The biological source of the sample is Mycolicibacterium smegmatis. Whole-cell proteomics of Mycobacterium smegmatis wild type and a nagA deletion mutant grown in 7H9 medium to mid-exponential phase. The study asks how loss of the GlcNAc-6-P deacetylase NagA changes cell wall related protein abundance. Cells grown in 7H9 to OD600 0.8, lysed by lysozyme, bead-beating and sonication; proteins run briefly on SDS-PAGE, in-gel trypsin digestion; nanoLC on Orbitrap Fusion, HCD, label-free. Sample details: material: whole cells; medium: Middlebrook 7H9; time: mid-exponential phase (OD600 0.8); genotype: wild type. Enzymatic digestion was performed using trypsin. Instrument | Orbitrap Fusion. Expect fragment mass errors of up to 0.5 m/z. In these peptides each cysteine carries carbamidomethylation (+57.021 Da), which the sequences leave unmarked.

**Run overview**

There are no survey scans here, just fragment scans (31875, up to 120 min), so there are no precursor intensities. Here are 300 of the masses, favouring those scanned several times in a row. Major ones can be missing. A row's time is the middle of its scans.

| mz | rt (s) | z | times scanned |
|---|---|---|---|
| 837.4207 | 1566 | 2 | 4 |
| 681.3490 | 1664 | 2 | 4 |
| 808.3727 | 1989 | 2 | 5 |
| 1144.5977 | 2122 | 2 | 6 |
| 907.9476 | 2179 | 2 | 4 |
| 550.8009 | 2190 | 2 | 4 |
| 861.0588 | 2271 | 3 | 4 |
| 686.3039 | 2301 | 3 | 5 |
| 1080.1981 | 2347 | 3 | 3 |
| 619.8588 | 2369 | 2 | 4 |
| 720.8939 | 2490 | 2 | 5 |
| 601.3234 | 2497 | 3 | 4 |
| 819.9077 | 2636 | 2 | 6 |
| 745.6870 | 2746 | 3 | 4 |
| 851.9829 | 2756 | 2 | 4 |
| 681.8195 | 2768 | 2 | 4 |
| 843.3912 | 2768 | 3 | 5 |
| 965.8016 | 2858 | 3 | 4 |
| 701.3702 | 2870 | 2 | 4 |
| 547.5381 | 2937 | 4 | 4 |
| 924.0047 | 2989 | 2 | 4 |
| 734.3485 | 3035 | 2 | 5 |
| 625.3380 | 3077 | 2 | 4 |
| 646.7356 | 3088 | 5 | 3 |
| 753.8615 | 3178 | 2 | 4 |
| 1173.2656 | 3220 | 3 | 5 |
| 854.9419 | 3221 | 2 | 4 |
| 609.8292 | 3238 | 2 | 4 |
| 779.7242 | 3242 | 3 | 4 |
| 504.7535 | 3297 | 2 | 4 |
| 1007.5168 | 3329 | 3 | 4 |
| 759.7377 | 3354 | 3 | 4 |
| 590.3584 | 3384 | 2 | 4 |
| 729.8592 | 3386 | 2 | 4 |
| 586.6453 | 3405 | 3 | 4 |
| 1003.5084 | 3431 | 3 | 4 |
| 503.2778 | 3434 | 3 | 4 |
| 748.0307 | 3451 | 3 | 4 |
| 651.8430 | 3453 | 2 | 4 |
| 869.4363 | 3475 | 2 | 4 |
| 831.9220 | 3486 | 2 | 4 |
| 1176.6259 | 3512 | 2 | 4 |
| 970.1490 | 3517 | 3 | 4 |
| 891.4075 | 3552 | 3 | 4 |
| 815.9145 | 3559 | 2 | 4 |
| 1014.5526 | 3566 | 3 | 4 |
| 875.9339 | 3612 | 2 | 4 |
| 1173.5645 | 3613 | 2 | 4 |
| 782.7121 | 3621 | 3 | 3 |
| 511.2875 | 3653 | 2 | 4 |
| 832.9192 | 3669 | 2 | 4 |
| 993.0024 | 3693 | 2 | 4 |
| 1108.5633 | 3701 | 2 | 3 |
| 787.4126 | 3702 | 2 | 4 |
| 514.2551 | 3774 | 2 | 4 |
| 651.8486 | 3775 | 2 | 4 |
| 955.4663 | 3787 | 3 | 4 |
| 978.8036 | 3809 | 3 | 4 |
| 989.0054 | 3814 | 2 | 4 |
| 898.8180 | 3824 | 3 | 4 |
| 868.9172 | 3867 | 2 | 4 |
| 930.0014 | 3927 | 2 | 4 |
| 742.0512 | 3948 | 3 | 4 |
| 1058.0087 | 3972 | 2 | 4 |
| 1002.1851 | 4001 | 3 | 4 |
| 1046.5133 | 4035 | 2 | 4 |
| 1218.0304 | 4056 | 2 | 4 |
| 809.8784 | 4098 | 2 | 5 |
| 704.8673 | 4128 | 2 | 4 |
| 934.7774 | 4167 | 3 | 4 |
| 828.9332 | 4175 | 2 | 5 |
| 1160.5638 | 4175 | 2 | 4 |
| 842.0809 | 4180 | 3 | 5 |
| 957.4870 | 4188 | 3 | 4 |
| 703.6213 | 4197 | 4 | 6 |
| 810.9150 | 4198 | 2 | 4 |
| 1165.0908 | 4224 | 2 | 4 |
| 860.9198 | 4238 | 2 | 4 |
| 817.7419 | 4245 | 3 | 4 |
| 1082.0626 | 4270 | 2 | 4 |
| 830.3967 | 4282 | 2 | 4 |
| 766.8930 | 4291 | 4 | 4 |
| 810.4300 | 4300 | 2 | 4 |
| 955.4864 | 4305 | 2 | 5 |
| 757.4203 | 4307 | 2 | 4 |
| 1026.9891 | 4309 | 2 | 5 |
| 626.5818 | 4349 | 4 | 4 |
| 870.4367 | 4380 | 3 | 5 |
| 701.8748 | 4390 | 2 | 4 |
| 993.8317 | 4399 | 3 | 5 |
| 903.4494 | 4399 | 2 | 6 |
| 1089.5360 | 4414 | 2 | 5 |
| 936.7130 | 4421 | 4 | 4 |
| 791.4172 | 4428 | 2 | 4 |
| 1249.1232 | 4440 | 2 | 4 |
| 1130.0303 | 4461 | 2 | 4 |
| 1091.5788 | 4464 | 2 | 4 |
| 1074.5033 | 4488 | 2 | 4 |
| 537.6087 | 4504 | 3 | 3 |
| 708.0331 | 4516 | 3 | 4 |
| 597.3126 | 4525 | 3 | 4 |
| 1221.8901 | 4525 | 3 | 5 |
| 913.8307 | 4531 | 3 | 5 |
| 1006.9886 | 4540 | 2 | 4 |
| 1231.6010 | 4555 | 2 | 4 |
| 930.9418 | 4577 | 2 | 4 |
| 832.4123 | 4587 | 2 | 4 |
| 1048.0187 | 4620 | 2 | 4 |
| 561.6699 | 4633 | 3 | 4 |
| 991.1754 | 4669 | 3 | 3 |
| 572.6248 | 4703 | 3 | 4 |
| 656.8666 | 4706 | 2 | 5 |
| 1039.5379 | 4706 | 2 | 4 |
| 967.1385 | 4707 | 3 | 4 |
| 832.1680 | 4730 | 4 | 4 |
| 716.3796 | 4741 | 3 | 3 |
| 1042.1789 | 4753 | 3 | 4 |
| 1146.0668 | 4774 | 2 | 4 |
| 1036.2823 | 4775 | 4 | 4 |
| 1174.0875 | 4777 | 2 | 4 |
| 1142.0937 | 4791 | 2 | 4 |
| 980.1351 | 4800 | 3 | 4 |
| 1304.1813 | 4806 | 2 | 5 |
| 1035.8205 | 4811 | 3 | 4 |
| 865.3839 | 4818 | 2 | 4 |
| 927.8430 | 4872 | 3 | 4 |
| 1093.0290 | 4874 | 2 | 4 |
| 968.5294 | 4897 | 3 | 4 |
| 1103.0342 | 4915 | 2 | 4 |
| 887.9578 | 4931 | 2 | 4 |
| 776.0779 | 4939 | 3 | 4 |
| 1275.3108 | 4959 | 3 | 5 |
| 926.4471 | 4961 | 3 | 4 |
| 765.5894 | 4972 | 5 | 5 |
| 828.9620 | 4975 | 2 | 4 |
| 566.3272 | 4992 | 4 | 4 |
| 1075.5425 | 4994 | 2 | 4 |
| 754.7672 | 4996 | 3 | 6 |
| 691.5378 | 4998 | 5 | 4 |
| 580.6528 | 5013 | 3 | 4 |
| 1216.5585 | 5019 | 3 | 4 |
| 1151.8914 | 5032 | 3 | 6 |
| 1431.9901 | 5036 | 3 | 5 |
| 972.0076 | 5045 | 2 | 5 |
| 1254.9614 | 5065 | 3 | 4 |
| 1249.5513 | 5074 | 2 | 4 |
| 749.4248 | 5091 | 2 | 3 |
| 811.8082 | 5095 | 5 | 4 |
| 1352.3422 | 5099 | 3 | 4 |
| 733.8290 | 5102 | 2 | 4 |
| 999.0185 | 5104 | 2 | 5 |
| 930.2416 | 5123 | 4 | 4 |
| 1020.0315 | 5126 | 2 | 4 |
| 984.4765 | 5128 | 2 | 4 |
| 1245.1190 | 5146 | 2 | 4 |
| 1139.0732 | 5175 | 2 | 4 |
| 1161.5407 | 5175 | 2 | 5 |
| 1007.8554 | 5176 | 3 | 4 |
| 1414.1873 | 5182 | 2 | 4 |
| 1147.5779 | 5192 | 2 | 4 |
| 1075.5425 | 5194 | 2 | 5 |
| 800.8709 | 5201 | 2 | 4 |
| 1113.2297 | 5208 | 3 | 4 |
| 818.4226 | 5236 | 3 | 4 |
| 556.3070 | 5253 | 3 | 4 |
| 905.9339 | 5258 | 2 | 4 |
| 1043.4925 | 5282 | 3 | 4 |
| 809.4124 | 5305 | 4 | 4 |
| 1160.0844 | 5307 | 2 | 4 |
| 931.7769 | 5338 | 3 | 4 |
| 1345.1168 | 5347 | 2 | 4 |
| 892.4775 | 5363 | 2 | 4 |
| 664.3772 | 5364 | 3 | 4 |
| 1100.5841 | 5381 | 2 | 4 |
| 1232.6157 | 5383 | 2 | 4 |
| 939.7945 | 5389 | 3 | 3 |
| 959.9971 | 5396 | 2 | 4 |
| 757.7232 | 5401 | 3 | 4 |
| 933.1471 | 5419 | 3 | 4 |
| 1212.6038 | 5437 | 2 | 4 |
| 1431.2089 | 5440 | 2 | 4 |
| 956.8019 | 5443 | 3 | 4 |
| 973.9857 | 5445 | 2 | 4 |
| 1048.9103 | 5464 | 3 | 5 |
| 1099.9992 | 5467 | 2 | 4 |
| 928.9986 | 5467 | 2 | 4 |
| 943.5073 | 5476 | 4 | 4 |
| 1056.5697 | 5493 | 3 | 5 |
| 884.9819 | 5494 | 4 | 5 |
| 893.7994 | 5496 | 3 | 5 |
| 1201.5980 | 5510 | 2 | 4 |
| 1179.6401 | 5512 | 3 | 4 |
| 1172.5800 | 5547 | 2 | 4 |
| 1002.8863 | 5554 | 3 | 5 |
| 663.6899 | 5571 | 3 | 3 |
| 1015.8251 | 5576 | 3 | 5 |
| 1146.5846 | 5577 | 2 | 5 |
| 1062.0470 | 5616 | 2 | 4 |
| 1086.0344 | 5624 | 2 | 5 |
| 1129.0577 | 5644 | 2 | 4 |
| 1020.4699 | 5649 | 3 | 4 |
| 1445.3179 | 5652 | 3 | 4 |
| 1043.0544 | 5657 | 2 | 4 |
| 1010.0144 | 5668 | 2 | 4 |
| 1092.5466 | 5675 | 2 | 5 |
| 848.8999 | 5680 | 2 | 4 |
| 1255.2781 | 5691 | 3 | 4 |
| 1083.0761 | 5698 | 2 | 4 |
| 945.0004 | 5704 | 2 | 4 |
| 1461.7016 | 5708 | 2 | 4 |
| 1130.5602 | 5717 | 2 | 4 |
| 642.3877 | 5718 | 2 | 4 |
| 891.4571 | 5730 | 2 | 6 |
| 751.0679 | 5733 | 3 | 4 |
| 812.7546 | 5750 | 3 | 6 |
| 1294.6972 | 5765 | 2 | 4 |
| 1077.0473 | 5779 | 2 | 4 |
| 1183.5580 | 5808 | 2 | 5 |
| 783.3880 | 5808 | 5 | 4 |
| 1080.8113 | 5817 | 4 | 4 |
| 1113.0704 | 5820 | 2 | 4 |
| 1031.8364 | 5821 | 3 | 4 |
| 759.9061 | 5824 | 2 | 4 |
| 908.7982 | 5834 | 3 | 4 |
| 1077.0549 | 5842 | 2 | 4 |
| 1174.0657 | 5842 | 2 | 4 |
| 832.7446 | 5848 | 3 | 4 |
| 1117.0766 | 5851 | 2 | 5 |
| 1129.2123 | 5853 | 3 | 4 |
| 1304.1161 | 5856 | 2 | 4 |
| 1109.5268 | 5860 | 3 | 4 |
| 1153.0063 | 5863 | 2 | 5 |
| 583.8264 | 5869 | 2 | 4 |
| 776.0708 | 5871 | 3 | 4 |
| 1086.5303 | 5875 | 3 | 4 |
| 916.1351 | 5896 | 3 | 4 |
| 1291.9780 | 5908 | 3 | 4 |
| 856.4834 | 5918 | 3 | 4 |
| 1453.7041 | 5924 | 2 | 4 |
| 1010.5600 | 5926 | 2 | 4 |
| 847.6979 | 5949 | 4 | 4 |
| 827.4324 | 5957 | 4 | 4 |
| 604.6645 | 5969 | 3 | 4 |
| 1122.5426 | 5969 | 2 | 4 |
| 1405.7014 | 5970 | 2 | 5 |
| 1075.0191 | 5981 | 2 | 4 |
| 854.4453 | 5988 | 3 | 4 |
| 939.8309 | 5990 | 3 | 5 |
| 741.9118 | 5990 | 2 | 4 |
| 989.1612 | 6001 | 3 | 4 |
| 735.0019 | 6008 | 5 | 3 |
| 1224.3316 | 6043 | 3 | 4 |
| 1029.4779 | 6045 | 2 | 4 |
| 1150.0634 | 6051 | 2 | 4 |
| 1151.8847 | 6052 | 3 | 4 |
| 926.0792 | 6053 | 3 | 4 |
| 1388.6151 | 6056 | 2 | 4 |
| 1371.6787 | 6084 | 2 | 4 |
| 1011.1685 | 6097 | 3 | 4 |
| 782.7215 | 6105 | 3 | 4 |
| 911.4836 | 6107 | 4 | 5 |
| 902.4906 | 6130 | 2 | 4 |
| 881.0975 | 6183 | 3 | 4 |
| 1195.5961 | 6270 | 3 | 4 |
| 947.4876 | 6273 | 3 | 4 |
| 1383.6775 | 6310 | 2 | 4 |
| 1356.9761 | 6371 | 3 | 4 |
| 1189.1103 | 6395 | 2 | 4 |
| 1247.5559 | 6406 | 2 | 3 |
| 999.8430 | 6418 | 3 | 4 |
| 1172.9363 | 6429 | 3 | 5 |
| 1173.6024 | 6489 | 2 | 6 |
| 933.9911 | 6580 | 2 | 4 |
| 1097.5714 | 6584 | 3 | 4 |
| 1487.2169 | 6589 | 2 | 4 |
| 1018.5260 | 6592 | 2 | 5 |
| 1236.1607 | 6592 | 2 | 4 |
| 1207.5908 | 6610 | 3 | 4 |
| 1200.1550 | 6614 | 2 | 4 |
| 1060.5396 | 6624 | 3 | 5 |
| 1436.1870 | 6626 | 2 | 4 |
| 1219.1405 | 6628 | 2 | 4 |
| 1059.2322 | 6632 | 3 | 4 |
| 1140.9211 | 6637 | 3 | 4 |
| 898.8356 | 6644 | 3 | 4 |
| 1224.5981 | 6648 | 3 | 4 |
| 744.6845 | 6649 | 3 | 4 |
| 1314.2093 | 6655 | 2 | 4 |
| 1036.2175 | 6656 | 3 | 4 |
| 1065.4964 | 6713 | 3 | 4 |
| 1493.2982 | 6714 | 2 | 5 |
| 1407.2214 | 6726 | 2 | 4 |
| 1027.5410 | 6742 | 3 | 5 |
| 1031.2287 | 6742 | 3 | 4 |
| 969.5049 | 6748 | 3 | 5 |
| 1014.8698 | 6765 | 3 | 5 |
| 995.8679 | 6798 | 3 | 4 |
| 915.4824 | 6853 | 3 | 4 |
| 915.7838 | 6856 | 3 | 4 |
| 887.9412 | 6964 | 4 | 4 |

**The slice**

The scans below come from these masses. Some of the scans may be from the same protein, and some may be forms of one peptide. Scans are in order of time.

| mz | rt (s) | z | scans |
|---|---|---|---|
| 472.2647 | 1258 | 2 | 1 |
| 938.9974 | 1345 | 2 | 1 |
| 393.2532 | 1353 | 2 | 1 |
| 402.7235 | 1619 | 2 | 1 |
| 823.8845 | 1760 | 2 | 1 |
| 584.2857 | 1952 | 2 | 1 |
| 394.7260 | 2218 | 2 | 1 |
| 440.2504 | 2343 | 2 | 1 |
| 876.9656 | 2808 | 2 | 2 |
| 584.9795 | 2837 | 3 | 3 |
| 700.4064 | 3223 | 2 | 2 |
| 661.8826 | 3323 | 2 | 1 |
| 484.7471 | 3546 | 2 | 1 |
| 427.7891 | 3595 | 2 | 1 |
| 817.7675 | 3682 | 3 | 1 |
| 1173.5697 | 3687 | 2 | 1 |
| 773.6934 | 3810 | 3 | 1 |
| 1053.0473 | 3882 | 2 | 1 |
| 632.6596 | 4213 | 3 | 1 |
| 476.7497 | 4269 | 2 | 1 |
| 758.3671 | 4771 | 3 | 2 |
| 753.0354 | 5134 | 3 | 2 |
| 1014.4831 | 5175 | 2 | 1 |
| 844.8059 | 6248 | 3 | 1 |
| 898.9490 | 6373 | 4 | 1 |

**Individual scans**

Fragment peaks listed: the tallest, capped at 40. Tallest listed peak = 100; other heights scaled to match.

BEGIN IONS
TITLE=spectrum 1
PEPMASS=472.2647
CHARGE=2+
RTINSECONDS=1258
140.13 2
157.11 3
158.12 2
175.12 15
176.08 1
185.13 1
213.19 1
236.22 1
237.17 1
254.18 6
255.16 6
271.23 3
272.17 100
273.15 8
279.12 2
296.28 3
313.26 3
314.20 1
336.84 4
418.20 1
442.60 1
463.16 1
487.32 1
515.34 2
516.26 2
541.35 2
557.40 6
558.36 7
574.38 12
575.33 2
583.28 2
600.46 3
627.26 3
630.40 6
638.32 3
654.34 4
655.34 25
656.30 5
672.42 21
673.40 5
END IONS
Candidates:
1) RRPFDPR (99%)
Peaks accounted for: 175.12 [y1]; 272.17 [y2]; 313.26 [b2]; 557.40 [b4]; 672.42 [b5]; 157.11 [y1-18]; 254.18 [y2-18]; 516.26 [y4-18]; 296.28 [b2-17]; 654.34 [b5-18]; 655.34 [b5-17]; 656.30 [b5-17+i]; 673.40 [b5+i]

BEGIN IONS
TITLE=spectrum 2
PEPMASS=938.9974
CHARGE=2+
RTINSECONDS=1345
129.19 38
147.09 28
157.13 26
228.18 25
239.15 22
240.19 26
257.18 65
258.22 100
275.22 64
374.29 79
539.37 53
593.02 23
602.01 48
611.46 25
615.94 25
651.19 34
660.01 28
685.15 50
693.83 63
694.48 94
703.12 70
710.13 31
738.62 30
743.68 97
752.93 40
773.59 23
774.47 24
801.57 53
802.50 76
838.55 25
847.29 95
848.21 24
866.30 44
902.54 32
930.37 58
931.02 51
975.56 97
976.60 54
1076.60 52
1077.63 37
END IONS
Candidates:
1) IAPTRPHSDTPGSSVVQK (99%)
Peaks accounted for: 147.09 [y1]; 275.22 [y2]; 374.29 [y3]; 801.57 [y8]; 902.54 [y9]; 847.29 [y16^2]; 539.37 [b5]; 773.59 [b7]; 975.56 [b9]; 1076.60 [b10]; 615.94 [b12^2]; 703.12 [b14^2]; 129.19 [y1-18]; 257.18 [y2-18]; 157.13 [a2]; 930.37 [p-18^2]; 976.60 [b9+i]; 1077.63 [b10+i]

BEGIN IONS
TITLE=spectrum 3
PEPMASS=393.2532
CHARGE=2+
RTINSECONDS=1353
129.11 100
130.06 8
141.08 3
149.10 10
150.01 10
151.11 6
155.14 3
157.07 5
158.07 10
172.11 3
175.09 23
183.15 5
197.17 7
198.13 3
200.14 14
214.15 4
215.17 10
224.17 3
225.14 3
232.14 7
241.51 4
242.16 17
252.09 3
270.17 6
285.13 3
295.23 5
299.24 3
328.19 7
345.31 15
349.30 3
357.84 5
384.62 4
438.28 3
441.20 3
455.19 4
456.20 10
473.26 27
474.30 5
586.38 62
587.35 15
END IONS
Candidates:
1) AKLQIGR (99%)
Peaks accounted for: 175.09 [y1]; 232.14 [y2]; 345.31 [y3]; 473.26 [y4]; 586.38 [y5]; 200.14 [b2]; 441.20 [b4]; 157.07 [y1-18]; 158.07 [y1-17]; 214.15 [y2-18]; 215.17 [y2-17]; 328.19 [y3-17]; 456.20 [y4-17]; 183.15 [b2-17]; 295.23 [b3-18]; 172.11 [a2]; 474.30 [y4+i]; 587.35 [y5+i]

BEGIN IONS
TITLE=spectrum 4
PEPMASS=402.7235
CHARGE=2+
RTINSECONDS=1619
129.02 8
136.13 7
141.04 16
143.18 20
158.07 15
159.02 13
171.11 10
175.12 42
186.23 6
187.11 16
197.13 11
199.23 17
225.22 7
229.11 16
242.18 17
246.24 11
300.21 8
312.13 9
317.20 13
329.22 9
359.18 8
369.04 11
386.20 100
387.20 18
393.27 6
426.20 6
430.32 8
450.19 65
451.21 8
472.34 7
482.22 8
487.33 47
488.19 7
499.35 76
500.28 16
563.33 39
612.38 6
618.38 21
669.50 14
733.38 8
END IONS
Candidates:
1) AGLIGM(+15.99)AR (99%)
Peaks accounted for: 175.12 [y1]; 246.24 [y2]; 393.27 [y3]; 450.19 [y4]; 563.33 [y5]; 733.38 [y7]; 129.02 [b2]; 242.18 [b3]; 158.07 [y1-17]; 229.11 [y2-17]; 225.22 [b3-17]; 612.38 [b7-18]; 451.21 [y4+i]

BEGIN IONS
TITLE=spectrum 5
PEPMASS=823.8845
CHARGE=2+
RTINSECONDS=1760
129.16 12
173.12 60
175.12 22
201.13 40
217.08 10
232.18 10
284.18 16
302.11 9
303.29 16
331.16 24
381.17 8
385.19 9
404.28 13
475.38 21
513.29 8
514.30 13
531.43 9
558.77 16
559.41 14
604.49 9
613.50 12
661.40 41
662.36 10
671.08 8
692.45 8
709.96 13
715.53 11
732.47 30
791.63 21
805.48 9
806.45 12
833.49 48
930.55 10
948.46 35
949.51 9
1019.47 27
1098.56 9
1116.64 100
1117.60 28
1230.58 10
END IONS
Candidates:
1) TVTDNPADTAGEATAGR (99%)
Peaks accounted for: 175.12 [y1]; 232.18 [y2]; 303.29 [y3]; 404.28 [y4]; 475.38 [y5]; 604.49 [y6]; 661.40 [y7]; 732.47 [y8]; 833.49 [y9]; 948.46 [y10]; 1019.47 [y11]; 1116.64 [y12]; 558.77 [y12^2]; 1230.58 [y13]; 201.13 [b2]; 302.11 [b3]; 531.43 [b5]; 930.55 [y10-18]; 1098.56 [y12-18]; 284.18 [b3-18]; 513.29 [b5-18]; 514.30 [b5-17]; 173.12 [a2]; 662.36 [y7+i]; 949.51 [y10+i]; 1117.60 [y12+i]

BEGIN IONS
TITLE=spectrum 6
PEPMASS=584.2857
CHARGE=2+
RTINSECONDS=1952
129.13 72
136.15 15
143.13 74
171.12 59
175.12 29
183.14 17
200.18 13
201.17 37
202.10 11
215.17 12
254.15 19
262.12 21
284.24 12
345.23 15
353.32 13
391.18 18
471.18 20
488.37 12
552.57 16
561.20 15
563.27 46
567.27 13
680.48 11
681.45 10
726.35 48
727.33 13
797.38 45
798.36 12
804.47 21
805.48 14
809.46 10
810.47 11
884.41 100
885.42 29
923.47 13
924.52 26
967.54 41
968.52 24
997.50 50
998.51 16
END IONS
Candidates:
1) AVLSAYGDESR (99%)
Peaks accounted for: 175.12 [y1]; 262.12 [y2]; 391.18 [y3]; 563.27 [y5]; 726.35 [y6]; 797.38 [y7]; 884.41 [y8]; 997.50 [y9]; 171.12 [b2]; 284.24 [b3]; 353.32 [b4-18]; 143.13 [a2]; 136.15 [Imm-Y]; 727.33 [y6+i]; 798.36 [y7+i]; 885.42 [y8+i]; 998.51 [y9+i]

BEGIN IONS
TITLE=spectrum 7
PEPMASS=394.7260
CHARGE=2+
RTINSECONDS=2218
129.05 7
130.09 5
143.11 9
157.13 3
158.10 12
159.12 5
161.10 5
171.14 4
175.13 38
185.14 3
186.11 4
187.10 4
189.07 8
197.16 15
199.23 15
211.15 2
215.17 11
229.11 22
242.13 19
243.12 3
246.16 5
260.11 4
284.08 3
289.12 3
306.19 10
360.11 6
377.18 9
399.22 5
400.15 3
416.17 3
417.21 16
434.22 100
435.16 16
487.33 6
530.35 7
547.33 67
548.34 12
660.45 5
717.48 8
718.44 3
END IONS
Relative to scan 4, this peptide measures about 16.00 Da lighter. Shared peaks include scan 4's b2, b3, y1 and y2. Shifted by that mass: scan 4's y3 to 377.18, y4 to 434.22, y5 to 547.33, y7 to 717.48.
Candidates:
1) AGLIGMAR (99%)
Peaks accounted for: 175.13 [y1]; 246.16 [y2]; 377.18 [y3]; 434.22 [y4]; 547.33 [y5]; 660.45 [y6]; 717.48 [y7]; 129.05 [b2]; 242.13 [b3]; 157.13 [y1-18]; 158.10 [y1-17]; 229.11 [y2-17]; 360.11 [y3-17]; 416.17 [y4-18]; 417.21 [y4-17]; 530.35 [y5-17]; 435.16 [y4+i]; 548.34 [y5+i]; 718.44 [y7+i]

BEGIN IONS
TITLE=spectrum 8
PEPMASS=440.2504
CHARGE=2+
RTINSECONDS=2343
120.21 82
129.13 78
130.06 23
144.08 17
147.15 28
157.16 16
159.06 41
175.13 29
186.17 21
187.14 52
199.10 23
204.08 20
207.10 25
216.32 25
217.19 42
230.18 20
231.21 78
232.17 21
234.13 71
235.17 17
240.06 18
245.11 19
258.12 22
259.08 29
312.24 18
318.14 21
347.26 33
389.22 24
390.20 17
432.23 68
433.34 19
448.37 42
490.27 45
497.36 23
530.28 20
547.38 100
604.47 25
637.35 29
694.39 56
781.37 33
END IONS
Candidates:
1) QFGVTLSK (99%)
Peaks accounted for: 147.15 [y1]; 234.13 [y2]; 347.26 [y3]; 448.37 [y4]; 547.38 [y5]; 604.47 [y6]; 432.23 [b4]; 129.13 [y1-18]; 217.19 [y2-17]; 258.12 [b2-18]; 259.08 [b2-17]; 120.21 [Imm-F]; 433.34 [b4+i]

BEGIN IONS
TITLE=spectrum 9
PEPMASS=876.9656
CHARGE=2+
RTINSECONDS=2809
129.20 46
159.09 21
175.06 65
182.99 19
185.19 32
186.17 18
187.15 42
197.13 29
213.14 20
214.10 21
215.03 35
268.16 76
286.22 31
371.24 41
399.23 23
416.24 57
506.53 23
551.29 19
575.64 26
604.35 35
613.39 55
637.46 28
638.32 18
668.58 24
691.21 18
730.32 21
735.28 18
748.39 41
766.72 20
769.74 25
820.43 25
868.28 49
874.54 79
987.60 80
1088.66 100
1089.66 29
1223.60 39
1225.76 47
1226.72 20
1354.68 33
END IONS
Candidates:
1) LTAIEHTLGSAQDQLR (99%)
Peaks accounted for: 175.06 [y1]; 416.24 [y3]; 730.32 [y6]; 874.54 [y8]; 987.60 [y9]; 1088.66 [y10]; 1225.76 [y11]; 613.39 [y11^2]; 1354.68 [y12]; 769.74 [y14^2]; 820.43 [y15^2]; 215.03 [b2]; 286.22 [b3]; 399.23 [b4]; 766.72 [b7]; 197.13 [b2-18]; 268.16 [b3-18]; 748.39 [b7-18]; 187.15 [a2]; 371.24 [a4]; 637.46 [a6]; 868.28 [p-18^2]; 1089.66 [y10+i]; 1226.72 [y11+i]

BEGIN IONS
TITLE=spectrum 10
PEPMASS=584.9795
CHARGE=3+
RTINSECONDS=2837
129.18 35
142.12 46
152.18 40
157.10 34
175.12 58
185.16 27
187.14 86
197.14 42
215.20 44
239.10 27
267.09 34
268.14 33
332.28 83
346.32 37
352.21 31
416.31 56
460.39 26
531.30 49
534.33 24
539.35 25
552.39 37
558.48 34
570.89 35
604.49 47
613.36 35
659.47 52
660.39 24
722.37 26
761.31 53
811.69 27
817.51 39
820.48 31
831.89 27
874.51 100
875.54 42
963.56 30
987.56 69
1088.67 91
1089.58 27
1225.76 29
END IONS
Same neutral mass as scan 9, in a different charge state and at about the same time. Shared peaks include that scan's y1, y3, y8, y9, y10, y11, y11^2 and y15^2.
Candidates:
1) LTAIEHTLGSAQDQLR (99%)
Peaks accounted for: 175.12 [y1]; 416.31 [y3]; 531.30 [y4]; 659.47 [y5]; 817.51 [y7]; 874.51 [y8]; 987.56 [y9]; 1088.67 [y10]; 1225.76 [y11]; 613.36 [y11^2]; 820.48 [y15^2]; 215.20 [b2]; 157.10 [y1-18]; 811.69 [y15-18^2]; 197.14 [b2-18]; 187.14 [a2]; 660.39 [y5+i]; 875.54 [y8+i]; 1089.58 [y10+i]

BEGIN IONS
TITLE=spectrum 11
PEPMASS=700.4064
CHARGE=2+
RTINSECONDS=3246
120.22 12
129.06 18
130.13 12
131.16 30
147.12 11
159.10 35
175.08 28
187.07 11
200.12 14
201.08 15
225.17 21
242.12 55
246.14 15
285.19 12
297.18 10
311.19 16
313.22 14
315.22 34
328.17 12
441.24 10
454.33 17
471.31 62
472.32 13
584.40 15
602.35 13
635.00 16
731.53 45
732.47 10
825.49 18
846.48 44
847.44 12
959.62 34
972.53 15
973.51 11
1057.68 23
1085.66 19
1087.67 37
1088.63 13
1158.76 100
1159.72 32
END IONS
Candidates:
1) IQAGALDFIPAKR (99%)
Peaks accounted for: 175.08 [y1]; 471.31 [y4]; 584.40 [y5]; 731.53 [y6]; 846.48 [y7]; 959.62 [y8]; 1087.67 [y10]; 1158.76 [y11]; 242.12 [b2]; 313.22 [b3]; 441.24 [b5]; 454.33 [y4-17]; 635.00 [y12-18^2]; 225.17 [b2-17]; 285.19 [a3 or y2-18]; 120.22 [Imm-F]; 472.32 [y4+i]; 732.47 [y6+i]; 847.44 [y7+i]; 1088.63 [y10+i]; 1159.72 [y11+i]

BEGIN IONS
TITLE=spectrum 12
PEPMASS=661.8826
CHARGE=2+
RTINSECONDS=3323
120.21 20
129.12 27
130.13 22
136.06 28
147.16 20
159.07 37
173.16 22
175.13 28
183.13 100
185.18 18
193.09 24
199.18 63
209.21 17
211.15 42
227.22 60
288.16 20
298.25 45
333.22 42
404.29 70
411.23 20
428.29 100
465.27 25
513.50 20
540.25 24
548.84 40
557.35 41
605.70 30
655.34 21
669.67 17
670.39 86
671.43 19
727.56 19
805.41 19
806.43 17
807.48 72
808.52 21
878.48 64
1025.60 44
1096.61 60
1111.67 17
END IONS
Candidates:
1) ILAFAHLEPGVR (99%)
Peaks accounted for: 175.13 [y1]; 428.29 [y4]; 557.35 [y5]; 670.39 [y6]; 807.48 [y7]; 404.29 [y7^2]; 878.48 [y8]; 1025.60 [y9]; 513.50 [y9^2]; 1096.61 [y10]; 548.84 [y10^2]; 605.70 [y11^2]; 227.22 [b2]; 298.25 [b3]; 411.23 [y4-17]; 209.21 [b2-18]; 199.18 [a2]; 120.21 [Imm-F]; 671.43 [y6+i]; 808.52 [y7+i]

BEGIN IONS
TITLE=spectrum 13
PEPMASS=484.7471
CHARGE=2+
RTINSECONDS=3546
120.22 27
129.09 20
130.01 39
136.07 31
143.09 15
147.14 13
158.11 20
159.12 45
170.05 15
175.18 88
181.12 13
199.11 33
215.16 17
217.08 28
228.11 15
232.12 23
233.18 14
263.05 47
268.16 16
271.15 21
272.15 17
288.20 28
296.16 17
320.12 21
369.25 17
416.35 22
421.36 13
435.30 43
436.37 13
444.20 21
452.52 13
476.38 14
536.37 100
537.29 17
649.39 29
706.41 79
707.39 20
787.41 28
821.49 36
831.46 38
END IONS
Candidates:
1) M(+15.99)DGLTFLR (99%)
Peaks accounted for: 175.18 [y1]; 288.20 [y2]; 435.30 [y3]; 536.37 [y4]; 649.39 [y5]; 706.41 [y6]; 821.49 [y7]; 263.05 [b2]; 320.12 [b3]; 158.11 [y1-17]; 271.15 [y2-17]; 120.22 [Imm-F]; 436.37 [y3+i]; 537.29 [y4+i]; 707.39 [y6+i]

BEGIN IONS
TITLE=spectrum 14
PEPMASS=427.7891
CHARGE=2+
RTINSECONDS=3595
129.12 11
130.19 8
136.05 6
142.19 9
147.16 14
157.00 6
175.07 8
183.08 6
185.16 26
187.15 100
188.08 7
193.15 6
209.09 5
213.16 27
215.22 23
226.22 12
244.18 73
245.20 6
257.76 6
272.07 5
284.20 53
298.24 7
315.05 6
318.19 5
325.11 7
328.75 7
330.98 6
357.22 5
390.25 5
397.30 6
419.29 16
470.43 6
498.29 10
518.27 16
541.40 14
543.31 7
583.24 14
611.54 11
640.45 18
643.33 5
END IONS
Candidates:
1) TLVIALPK (99%)
Peaks accounted for: 147.16 [y1]; 244.18 [y2]; 357.22 [y3]; 541.40 [y5]; 640.45 [y6]; 215.22 [b2]; 498.29 [b5]; 611.54 [b6]; 129.12 [y1-18]; 226.22 [y2-18]; 187.15 [a2]; 470.43 [a5]

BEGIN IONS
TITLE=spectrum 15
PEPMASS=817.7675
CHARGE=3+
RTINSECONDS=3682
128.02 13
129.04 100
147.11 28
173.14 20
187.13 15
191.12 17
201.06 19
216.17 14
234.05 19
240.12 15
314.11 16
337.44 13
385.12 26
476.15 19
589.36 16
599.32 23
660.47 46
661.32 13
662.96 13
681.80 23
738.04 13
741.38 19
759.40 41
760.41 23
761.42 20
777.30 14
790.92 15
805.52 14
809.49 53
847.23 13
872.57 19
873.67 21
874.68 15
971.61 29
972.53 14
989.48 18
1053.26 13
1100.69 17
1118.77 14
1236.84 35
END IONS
Candidates:
1) AFKEVEEHQGPVEVLVANAGISK (99%)
Peaks accounted for: 147.11 [y1]; 234.05 [y2]; 589.36 [y6]; 660.47 [y7]; 759.40 [y8]; 872.57 [y9]; 971.61 [y10]; 1100.69 [y11]; 809.49 [y16^2]; 476.15 [b4]; 847.23 [b15^2]; 989.48 [b18^2]; 129.04 [y1-18]; 216.17 [y2-18]; 201.06 [b2-18]; 191.12 [a2]; 1053.26 [y20^2 or b20^2]; 661.32 [y7+i]; 760.41 [y8+i]; 972.53 [y10+i]

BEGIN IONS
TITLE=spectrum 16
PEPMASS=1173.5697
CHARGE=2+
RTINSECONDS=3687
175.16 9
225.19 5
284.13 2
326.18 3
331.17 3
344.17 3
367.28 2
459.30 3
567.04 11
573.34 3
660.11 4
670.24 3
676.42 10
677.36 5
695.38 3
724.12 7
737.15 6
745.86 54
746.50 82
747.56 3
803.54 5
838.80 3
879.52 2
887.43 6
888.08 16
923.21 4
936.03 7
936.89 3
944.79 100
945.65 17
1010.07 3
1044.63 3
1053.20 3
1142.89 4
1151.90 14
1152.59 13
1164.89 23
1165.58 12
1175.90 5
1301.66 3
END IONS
Candidates:
1) (+42.01)-TVTDNPADTAGEATAGRPAFVSR (99%)
Peaks accounted for: 175.16 [y1]; 676.42 [y6]; 567.04 [y11^2]; 660.11 [y13^2]; 695.38 [y14^2]; 745.86 [y15^2]; 803.54 [y16^2]; 887.43 [y18^2]; 944.79 [y19^2]; 459.30 [b4]; 573.34 [b5]; 670.24 [b6]; 1044.63 [y10-17]; 1301.66 [y13-17]; 225.19 [b2-18]; 326.18 [b3-18]; 724.12 [b7-17]; 1164.89 [p-18^2]; 677.36 [y6+i]

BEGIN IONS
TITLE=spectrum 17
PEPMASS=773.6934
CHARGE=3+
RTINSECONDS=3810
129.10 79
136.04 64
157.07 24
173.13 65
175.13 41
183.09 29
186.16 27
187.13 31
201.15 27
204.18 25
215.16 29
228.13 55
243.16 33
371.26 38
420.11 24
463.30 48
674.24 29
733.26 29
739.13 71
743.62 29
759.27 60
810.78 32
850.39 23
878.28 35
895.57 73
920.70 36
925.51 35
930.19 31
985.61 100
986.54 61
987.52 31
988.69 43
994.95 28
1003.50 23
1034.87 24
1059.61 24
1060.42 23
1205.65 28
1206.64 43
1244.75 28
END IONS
Candidates:
1) EALEDGDELADKAIEQEQMGK (90%)
Peaks accounted for: 204.18 [y2]; 463.30 [y4]; 674.24 [y12^2]; 1003.50 [y18^2]; 201.15 [b2]; 129.10 [y1-18]; 186.16 [y2-18]; 183.09 [b2-18]; 173.13 [a2]; 994.95 [y18-17^2 or y18-18^2]

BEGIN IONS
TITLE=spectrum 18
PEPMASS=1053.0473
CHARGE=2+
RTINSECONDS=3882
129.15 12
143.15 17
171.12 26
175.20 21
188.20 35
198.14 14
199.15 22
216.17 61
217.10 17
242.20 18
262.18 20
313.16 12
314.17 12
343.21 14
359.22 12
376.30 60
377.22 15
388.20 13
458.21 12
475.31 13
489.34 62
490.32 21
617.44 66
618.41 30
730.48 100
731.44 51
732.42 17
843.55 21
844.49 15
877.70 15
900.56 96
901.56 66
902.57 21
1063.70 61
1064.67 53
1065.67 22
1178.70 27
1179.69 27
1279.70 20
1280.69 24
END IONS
Candidates:
1) EVEEHQGPVEVLVANAGISK (60%)
Peaks accounted for: 475.31 [y5]; 617.44 [b11^2]; 129.15 [y1-18]; 216.17 [y2-18]; 458.21 [y5-17]; 1279.70 [y13-17]

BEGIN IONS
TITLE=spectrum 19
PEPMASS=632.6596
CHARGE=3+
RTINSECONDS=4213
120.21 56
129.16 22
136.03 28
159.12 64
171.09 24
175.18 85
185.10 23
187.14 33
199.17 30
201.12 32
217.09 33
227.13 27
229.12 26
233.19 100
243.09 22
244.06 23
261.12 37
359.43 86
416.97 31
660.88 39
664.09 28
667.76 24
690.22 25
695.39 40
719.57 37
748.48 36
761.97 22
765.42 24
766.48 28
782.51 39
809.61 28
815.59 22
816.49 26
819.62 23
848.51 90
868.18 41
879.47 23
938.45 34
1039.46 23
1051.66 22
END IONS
Candidates:
1) SVLGM(+15.99)LEVLGDAPTGHGAR (90%)
Peaks accounted for: 175.18 [y1]; 695.39 [y7]; 766.48 [y8]; 938.45 [y10]; 1051.66 [y11]; 187.14 [b2]; 229.12 [y2-17]; 159.12 [a2]

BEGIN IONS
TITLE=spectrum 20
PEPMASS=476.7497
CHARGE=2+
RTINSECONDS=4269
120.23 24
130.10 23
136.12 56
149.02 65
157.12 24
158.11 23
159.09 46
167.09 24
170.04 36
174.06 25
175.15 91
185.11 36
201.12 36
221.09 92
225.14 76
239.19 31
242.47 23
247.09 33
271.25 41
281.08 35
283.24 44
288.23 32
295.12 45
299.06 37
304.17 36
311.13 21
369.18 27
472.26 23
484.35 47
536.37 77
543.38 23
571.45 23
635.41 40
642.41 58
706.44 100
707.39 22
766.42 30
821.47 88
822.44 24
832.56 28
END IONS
Compared with scan 13, this peptide measures about 15.99 Da lighter. Shared peaks include scan 13's y1, y2, y4, y6 and y7. Moved by the same mass: scan 13's b2 to 247.09, b3 to 304.17.
Candidates:
1) MDGLTFLR (99%)
Peaks accounted for: 175.15 [y1]; 288.23 [y2]; 536.37 [y4]; 706.44 [y6]; 821.47 [y7]; 247.09 [b2]; 304.17 [b3]; 157.12 [y1-18]; 120.23 [Imm-F]; 707.39 [y6+i]; 822.44 [y7+i]

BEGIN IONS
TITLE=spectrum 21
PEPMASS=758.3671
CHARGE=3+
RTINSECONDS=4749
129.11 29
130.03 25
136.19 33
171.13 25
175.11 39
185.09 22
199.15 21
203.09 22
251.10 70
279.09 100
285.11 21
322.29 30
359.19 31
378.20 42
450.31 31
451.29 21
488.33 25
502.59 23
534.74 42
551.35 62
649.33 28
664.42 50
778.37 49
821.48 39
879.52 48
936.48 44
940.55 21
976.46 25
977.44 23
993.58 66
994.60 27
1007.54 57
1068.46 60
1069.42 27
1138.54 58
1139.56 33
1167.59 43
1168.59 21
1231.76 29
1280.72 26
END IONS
Candidates:
1) M(+15.99)TEERFEEVINTNLTGAFR (99%)
Peaks accounted for: 175.11 [y1]; 322.29 [y2]; 450.31 [y4]; 551.35 [y5]; 664.42 [y6]; 778.37 [y7]; 879.52 [y8]; 993.58 [y9]; 378.20 [b3]; 1068.46 [b8]; 534.74 [b8^2]; 1167.59 [b9]; 1280.72 [b10]; 976.46 [b17^2]; 488.33 [y9-18^2]; 994.60 [y9+i]; 1069.42 [b8+i]; 1168.59 [b9+i]

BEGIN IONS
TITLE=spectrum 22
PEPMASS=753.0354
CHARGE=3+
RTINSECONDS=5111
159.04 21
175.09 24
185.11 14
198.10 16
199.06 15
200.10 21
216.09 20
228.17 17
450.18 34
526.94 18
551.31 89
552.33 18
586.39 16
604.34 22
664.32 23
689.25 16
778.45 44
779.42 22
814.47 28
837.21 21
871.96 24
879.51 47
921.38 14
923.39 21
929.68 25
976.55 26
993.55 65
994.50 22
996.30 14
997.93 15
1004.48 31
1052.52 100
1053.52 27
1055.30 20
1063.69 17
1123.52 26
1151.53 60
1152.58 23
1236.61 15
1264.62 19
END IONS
Relative to scan 21, the neutral mass is about 16.00 Da lighter. Shared peaks include that scan's y1, y4, y5, y6, y7, y8 and y9. Shifted by that mass, divided by the ion's charge: that scan's b8 to 1052.52, b8^2 to 526.94, b9 to 1151.53, b10 to 1264.62.
Candidates:
1) MTEERFEEVINTNLTGAFR (99%)
Peaks accounted for: 175.09 [y1]; 450.18 [y4]; 551.31 [y5]; 664.32 [y6]; 778.45 [y7]; 879.51 [y8]; 993.55 [y9]; 1063.69 [y18^2]; 923.39 [b7]; 1052.52 [b8]; 526.94 [b8^2]; 1151.53 [b9]; 1264.62 [b10]; 976.55 [y9-17]; 1004.48 [y17-18^2 or y17-17^2]; 552.33 [y5+i]; 779.42 [y7+i]; 994.50 [y9+i]; 1053.52 [b8+i]; 1152.58 [b9+i]

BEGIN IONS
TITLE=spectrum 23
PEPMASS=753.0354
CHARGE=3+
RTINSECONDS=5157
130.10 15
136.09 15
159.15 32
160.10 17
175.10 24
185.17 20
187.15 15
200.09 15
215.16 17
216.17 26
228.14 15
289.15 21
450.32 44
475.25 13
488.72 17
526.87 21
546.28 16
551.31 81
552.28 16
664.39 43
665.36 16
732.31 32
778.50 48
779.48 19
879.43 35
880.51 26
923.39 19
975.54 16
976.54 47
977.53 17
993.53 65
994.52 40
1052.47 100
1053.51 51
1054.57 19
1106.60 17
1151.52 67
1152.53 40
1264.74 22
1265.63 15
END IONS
The same precursor as scan 22. The peaks in common include that scan's b10, y1, y4, y5, y6, y7, y8 and y9.
Candidates:
1) MTEERFEEVINTNLTGAFR (99%)
Peaks accounted for: 175.10 [y1]; 450.32 [y4]; 551.31 [y5]; 664.39 [y6]; 778.50 [y7]; 879.43 [y8]; 993.53 [y9]; 1106.60 [y10]; 732.31 [y13^2]; 923.39 [b7]; 1052.47 [b8]; 526.87 [b8^2]; 1151.52 [b9]; 1264.74 [b10]; 975.54 [y9-18]; 215.16 [b2-18]; 488.72 [y9-17^2 or y9-18^2]; 552.28 [y5+i]; 665.36 [y6+i]; 779.48 [y7+i]; 994.52 [y9+i]; 1053.51 [b8+i]; 1152.53 [b9+i]; 1265.63 [b10+i]

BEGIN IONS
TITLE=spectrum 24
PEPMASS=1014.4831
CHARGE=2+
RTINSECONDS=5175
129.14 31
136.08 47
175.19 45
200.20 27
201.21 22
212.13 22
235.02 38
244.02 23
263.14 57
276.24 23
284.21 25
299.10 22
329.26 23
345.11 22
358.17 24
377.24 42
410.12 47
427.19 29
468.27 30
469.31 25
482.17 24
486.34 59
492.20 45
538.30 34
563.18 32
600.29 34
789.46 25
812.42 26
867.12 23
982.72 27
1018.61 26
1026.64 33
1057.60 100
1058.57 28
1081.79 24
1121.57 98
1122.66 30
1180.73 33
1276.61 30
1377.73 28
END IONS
Candidates:
1) M(+15.99)DFQLTEEQTLLADTTR (99%)
Peaks accounted for: 175.19 [y1]; 276.24 [y2]; 377.24 [y3]; 492.20 [y4]; 563.18 [y5]; 789.46 [y7]; 1018.61 [y9]; 1276.61 [y11]; 1377.73 [y12]; 263.14 [b2]; 410.12 [b3]; 538.30 [b4]; 235.02 [a2]

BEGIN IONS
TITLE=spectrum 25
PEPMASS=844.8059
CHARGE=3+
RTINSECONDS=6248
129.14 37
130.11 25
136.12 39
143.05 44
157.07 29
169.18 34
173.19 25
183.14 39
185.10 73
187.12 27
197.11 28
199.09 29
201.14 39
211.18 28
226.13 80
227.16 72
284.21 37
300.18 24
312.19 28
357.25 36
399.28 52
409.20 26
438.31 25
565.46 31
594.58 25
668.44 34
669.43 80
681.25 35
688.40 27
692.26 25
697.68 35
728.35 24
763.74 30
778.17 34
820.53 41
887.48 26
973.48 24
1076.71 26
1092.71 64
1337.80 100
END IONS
Candidates:
1) LSELAAVDALVIPGGESTAISHLLR (60%)
Peaks accounted for: 1337.80 [y13]; 669.43 [y13^2]; 697.68 [y21^3]; 778.17 [y23^3]; 201.14 [b2]; 157.07 [y1-18]; 183.14 [b2-18]; 312.19 [b3-18]; 173.19 [a2]

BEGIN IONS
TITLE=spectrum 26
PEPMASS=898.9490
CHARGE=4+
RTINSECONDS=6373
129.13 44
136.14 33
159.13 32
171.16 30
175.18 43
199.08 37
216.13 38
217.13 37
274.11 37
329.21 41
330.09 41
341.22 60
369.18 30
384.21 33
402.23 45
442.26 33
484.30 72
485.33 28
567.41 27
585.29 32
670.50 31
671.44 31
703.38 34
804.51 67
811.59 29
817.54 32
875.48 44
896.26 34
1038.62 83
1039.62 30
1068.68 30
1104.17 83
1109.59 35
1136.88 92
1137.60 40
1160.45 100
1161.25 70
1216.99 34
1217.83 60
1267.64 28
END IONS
Candidates:
1) ESGLDTMVTNLIIAESQHEAIEEQHFWPLVR (90%)
Peaks accounted for: 175.18 [y1]; 484.30 [y4]; 670.50 [y5]; 817.54 [y6]; 1160.45 [y19^2]; 1216.99 [y20^2]; 811.59 [y20^3]; 199.08 [b2-18]; 585.29 [b6-18]; 274.11 [y2 or b3]; 369.18 [b4-18 or y3-18]; 159.13 [Imm-W]; 485.33 [y4+i]

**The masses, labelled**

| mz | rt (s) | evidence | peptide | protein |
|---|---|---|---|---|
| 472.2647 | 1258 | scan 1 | RRPFDPR | rmt4 |
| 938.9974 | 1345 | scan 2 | IAPTRPHSDTPGSSVVQK | Hemerythrin HHE cation binding region (I7GAB3) |
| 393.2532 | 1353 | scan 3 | AKLQIGR | Acyl-CoA dehydrogenase domain protein (A0R6D7) |
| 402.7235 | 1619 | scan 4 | AGLIGM(+15.99)AR | mabA |
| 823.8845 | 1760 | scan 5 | TVTDNPADTAGEATAGR | mabA |
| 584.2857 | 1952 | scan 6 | AVLSAYGDESR | rmt4 |
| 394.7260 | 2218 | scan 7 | AGLIGMAR | mabA |
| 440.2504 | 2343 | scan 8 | QFGVTLSK | Acyl-CoA dehydrogenase domain protein (A0R6D7) |
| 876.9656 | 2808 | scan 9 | LTAIEHTLGSAQDQLR | Acyl-CoA dehydrogenase domain protein (A0R6D7) |
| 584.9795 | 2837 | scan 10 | LTAIEHTLGSAQDQLR | Acyl-CoA dehydrogenase domain protein (A0R6D7) |
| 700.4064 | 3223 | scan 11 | IQAGALDFIPAKR | mabA |
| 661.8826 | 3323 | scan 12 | ILAFAHLEPGVR | Acyl-CoA dehydrogenase domain protein (A0R6D7) |
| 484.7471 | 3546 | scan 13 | M(+15.99)DGLTFLR | Hemerythrin HHE cation binding region (I7GAB3) |
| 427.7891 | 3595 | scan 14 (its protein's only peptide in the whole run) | TLVIALPK | Cys-tRNA(Pro)/Cys-tRNA(Cys) deacylase (I7F9V3) (rests on one peptide) |
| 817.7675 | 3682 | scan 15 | AFKEVEEHQGPVEVLVANAGISK | mabA |
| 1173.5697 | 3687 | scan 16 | (+42.01)-TVTDNPADTAGEATAGRPAFVSR | mabA |
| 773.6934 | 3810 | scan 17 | EALEDGDELADKAIEQEQMGK | Hemerythrin HHE cation binding region (I7GAB3) |
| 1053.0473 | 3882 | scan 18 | EVEEHQGPVEVLVANAGISK (uncertain) | mabA, if the peptide is right |
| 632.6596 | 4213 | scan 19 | SVLGM(+15.99)LEVLGDAPTGHGAR | Hemerythrin HHE cation binding region (I7GAB3) |
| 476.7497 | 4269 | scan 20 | MDGLTFLR | Hemerythrin HHE cation binding region (I7GAB3) |
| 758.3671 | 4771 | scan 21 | M(+15.99)TEERFEEVINTNLTGAFR | mabA |
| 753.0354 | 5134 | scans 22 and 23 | MTEERFEEVINTNLTGAFR | mabA |
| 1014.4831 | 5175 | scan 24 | M(+15.99)DFQLTEEQTLLADTTR | Acyl-CoA dehydrogenase domain protein (A0R6D7) |
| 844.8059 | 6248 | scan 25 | LSELAAVDALVIPGGESTAISHLLR (uncertain) | pdxT, if the peptide is right |
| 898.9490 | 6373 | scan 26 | ESGLDTMVTNLIIAESQHEAIEEQHFWPLVR | Hemerythrin HHE cation binding region (I7GAB3) |

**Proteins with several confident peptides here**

- Scans 1 and 6: 2 peptides of Rmt4 (rmt4, Q2YHI1). These scans cover residues 49-55 and 111-121 of its 266 residues.
- Scans 2, 13, 17, 19, 20 and 26: 5 peptides of Hemerythrin HHE cation binding region (MSMEI_6051, I7GAB3). These scans cover residues 1-8, 13-83 and 147-164 of its 194 residues.
- Scans 3, 8, 9, 10, 12 and 24: 5 peptides of Acyl-CoA dehydrogenase domain protein (MSMEG_6512, A0R6D7). These scans cover residues 1-17, 114-125, 254-261, 303-309 and 340-355 of its 369 residues.
- Scans 4, 5, 7, 11, 15, 16, 21, 22 and 23: 6 peptides of 3-oxoacyl-[acyl-carrier-protein] reductase MabA (mabA, P71534). These scans cover residues 2-24, 79-101, 108-126, 166-173 and 206-218 of its 255 residues. Scan 18 may belong here too.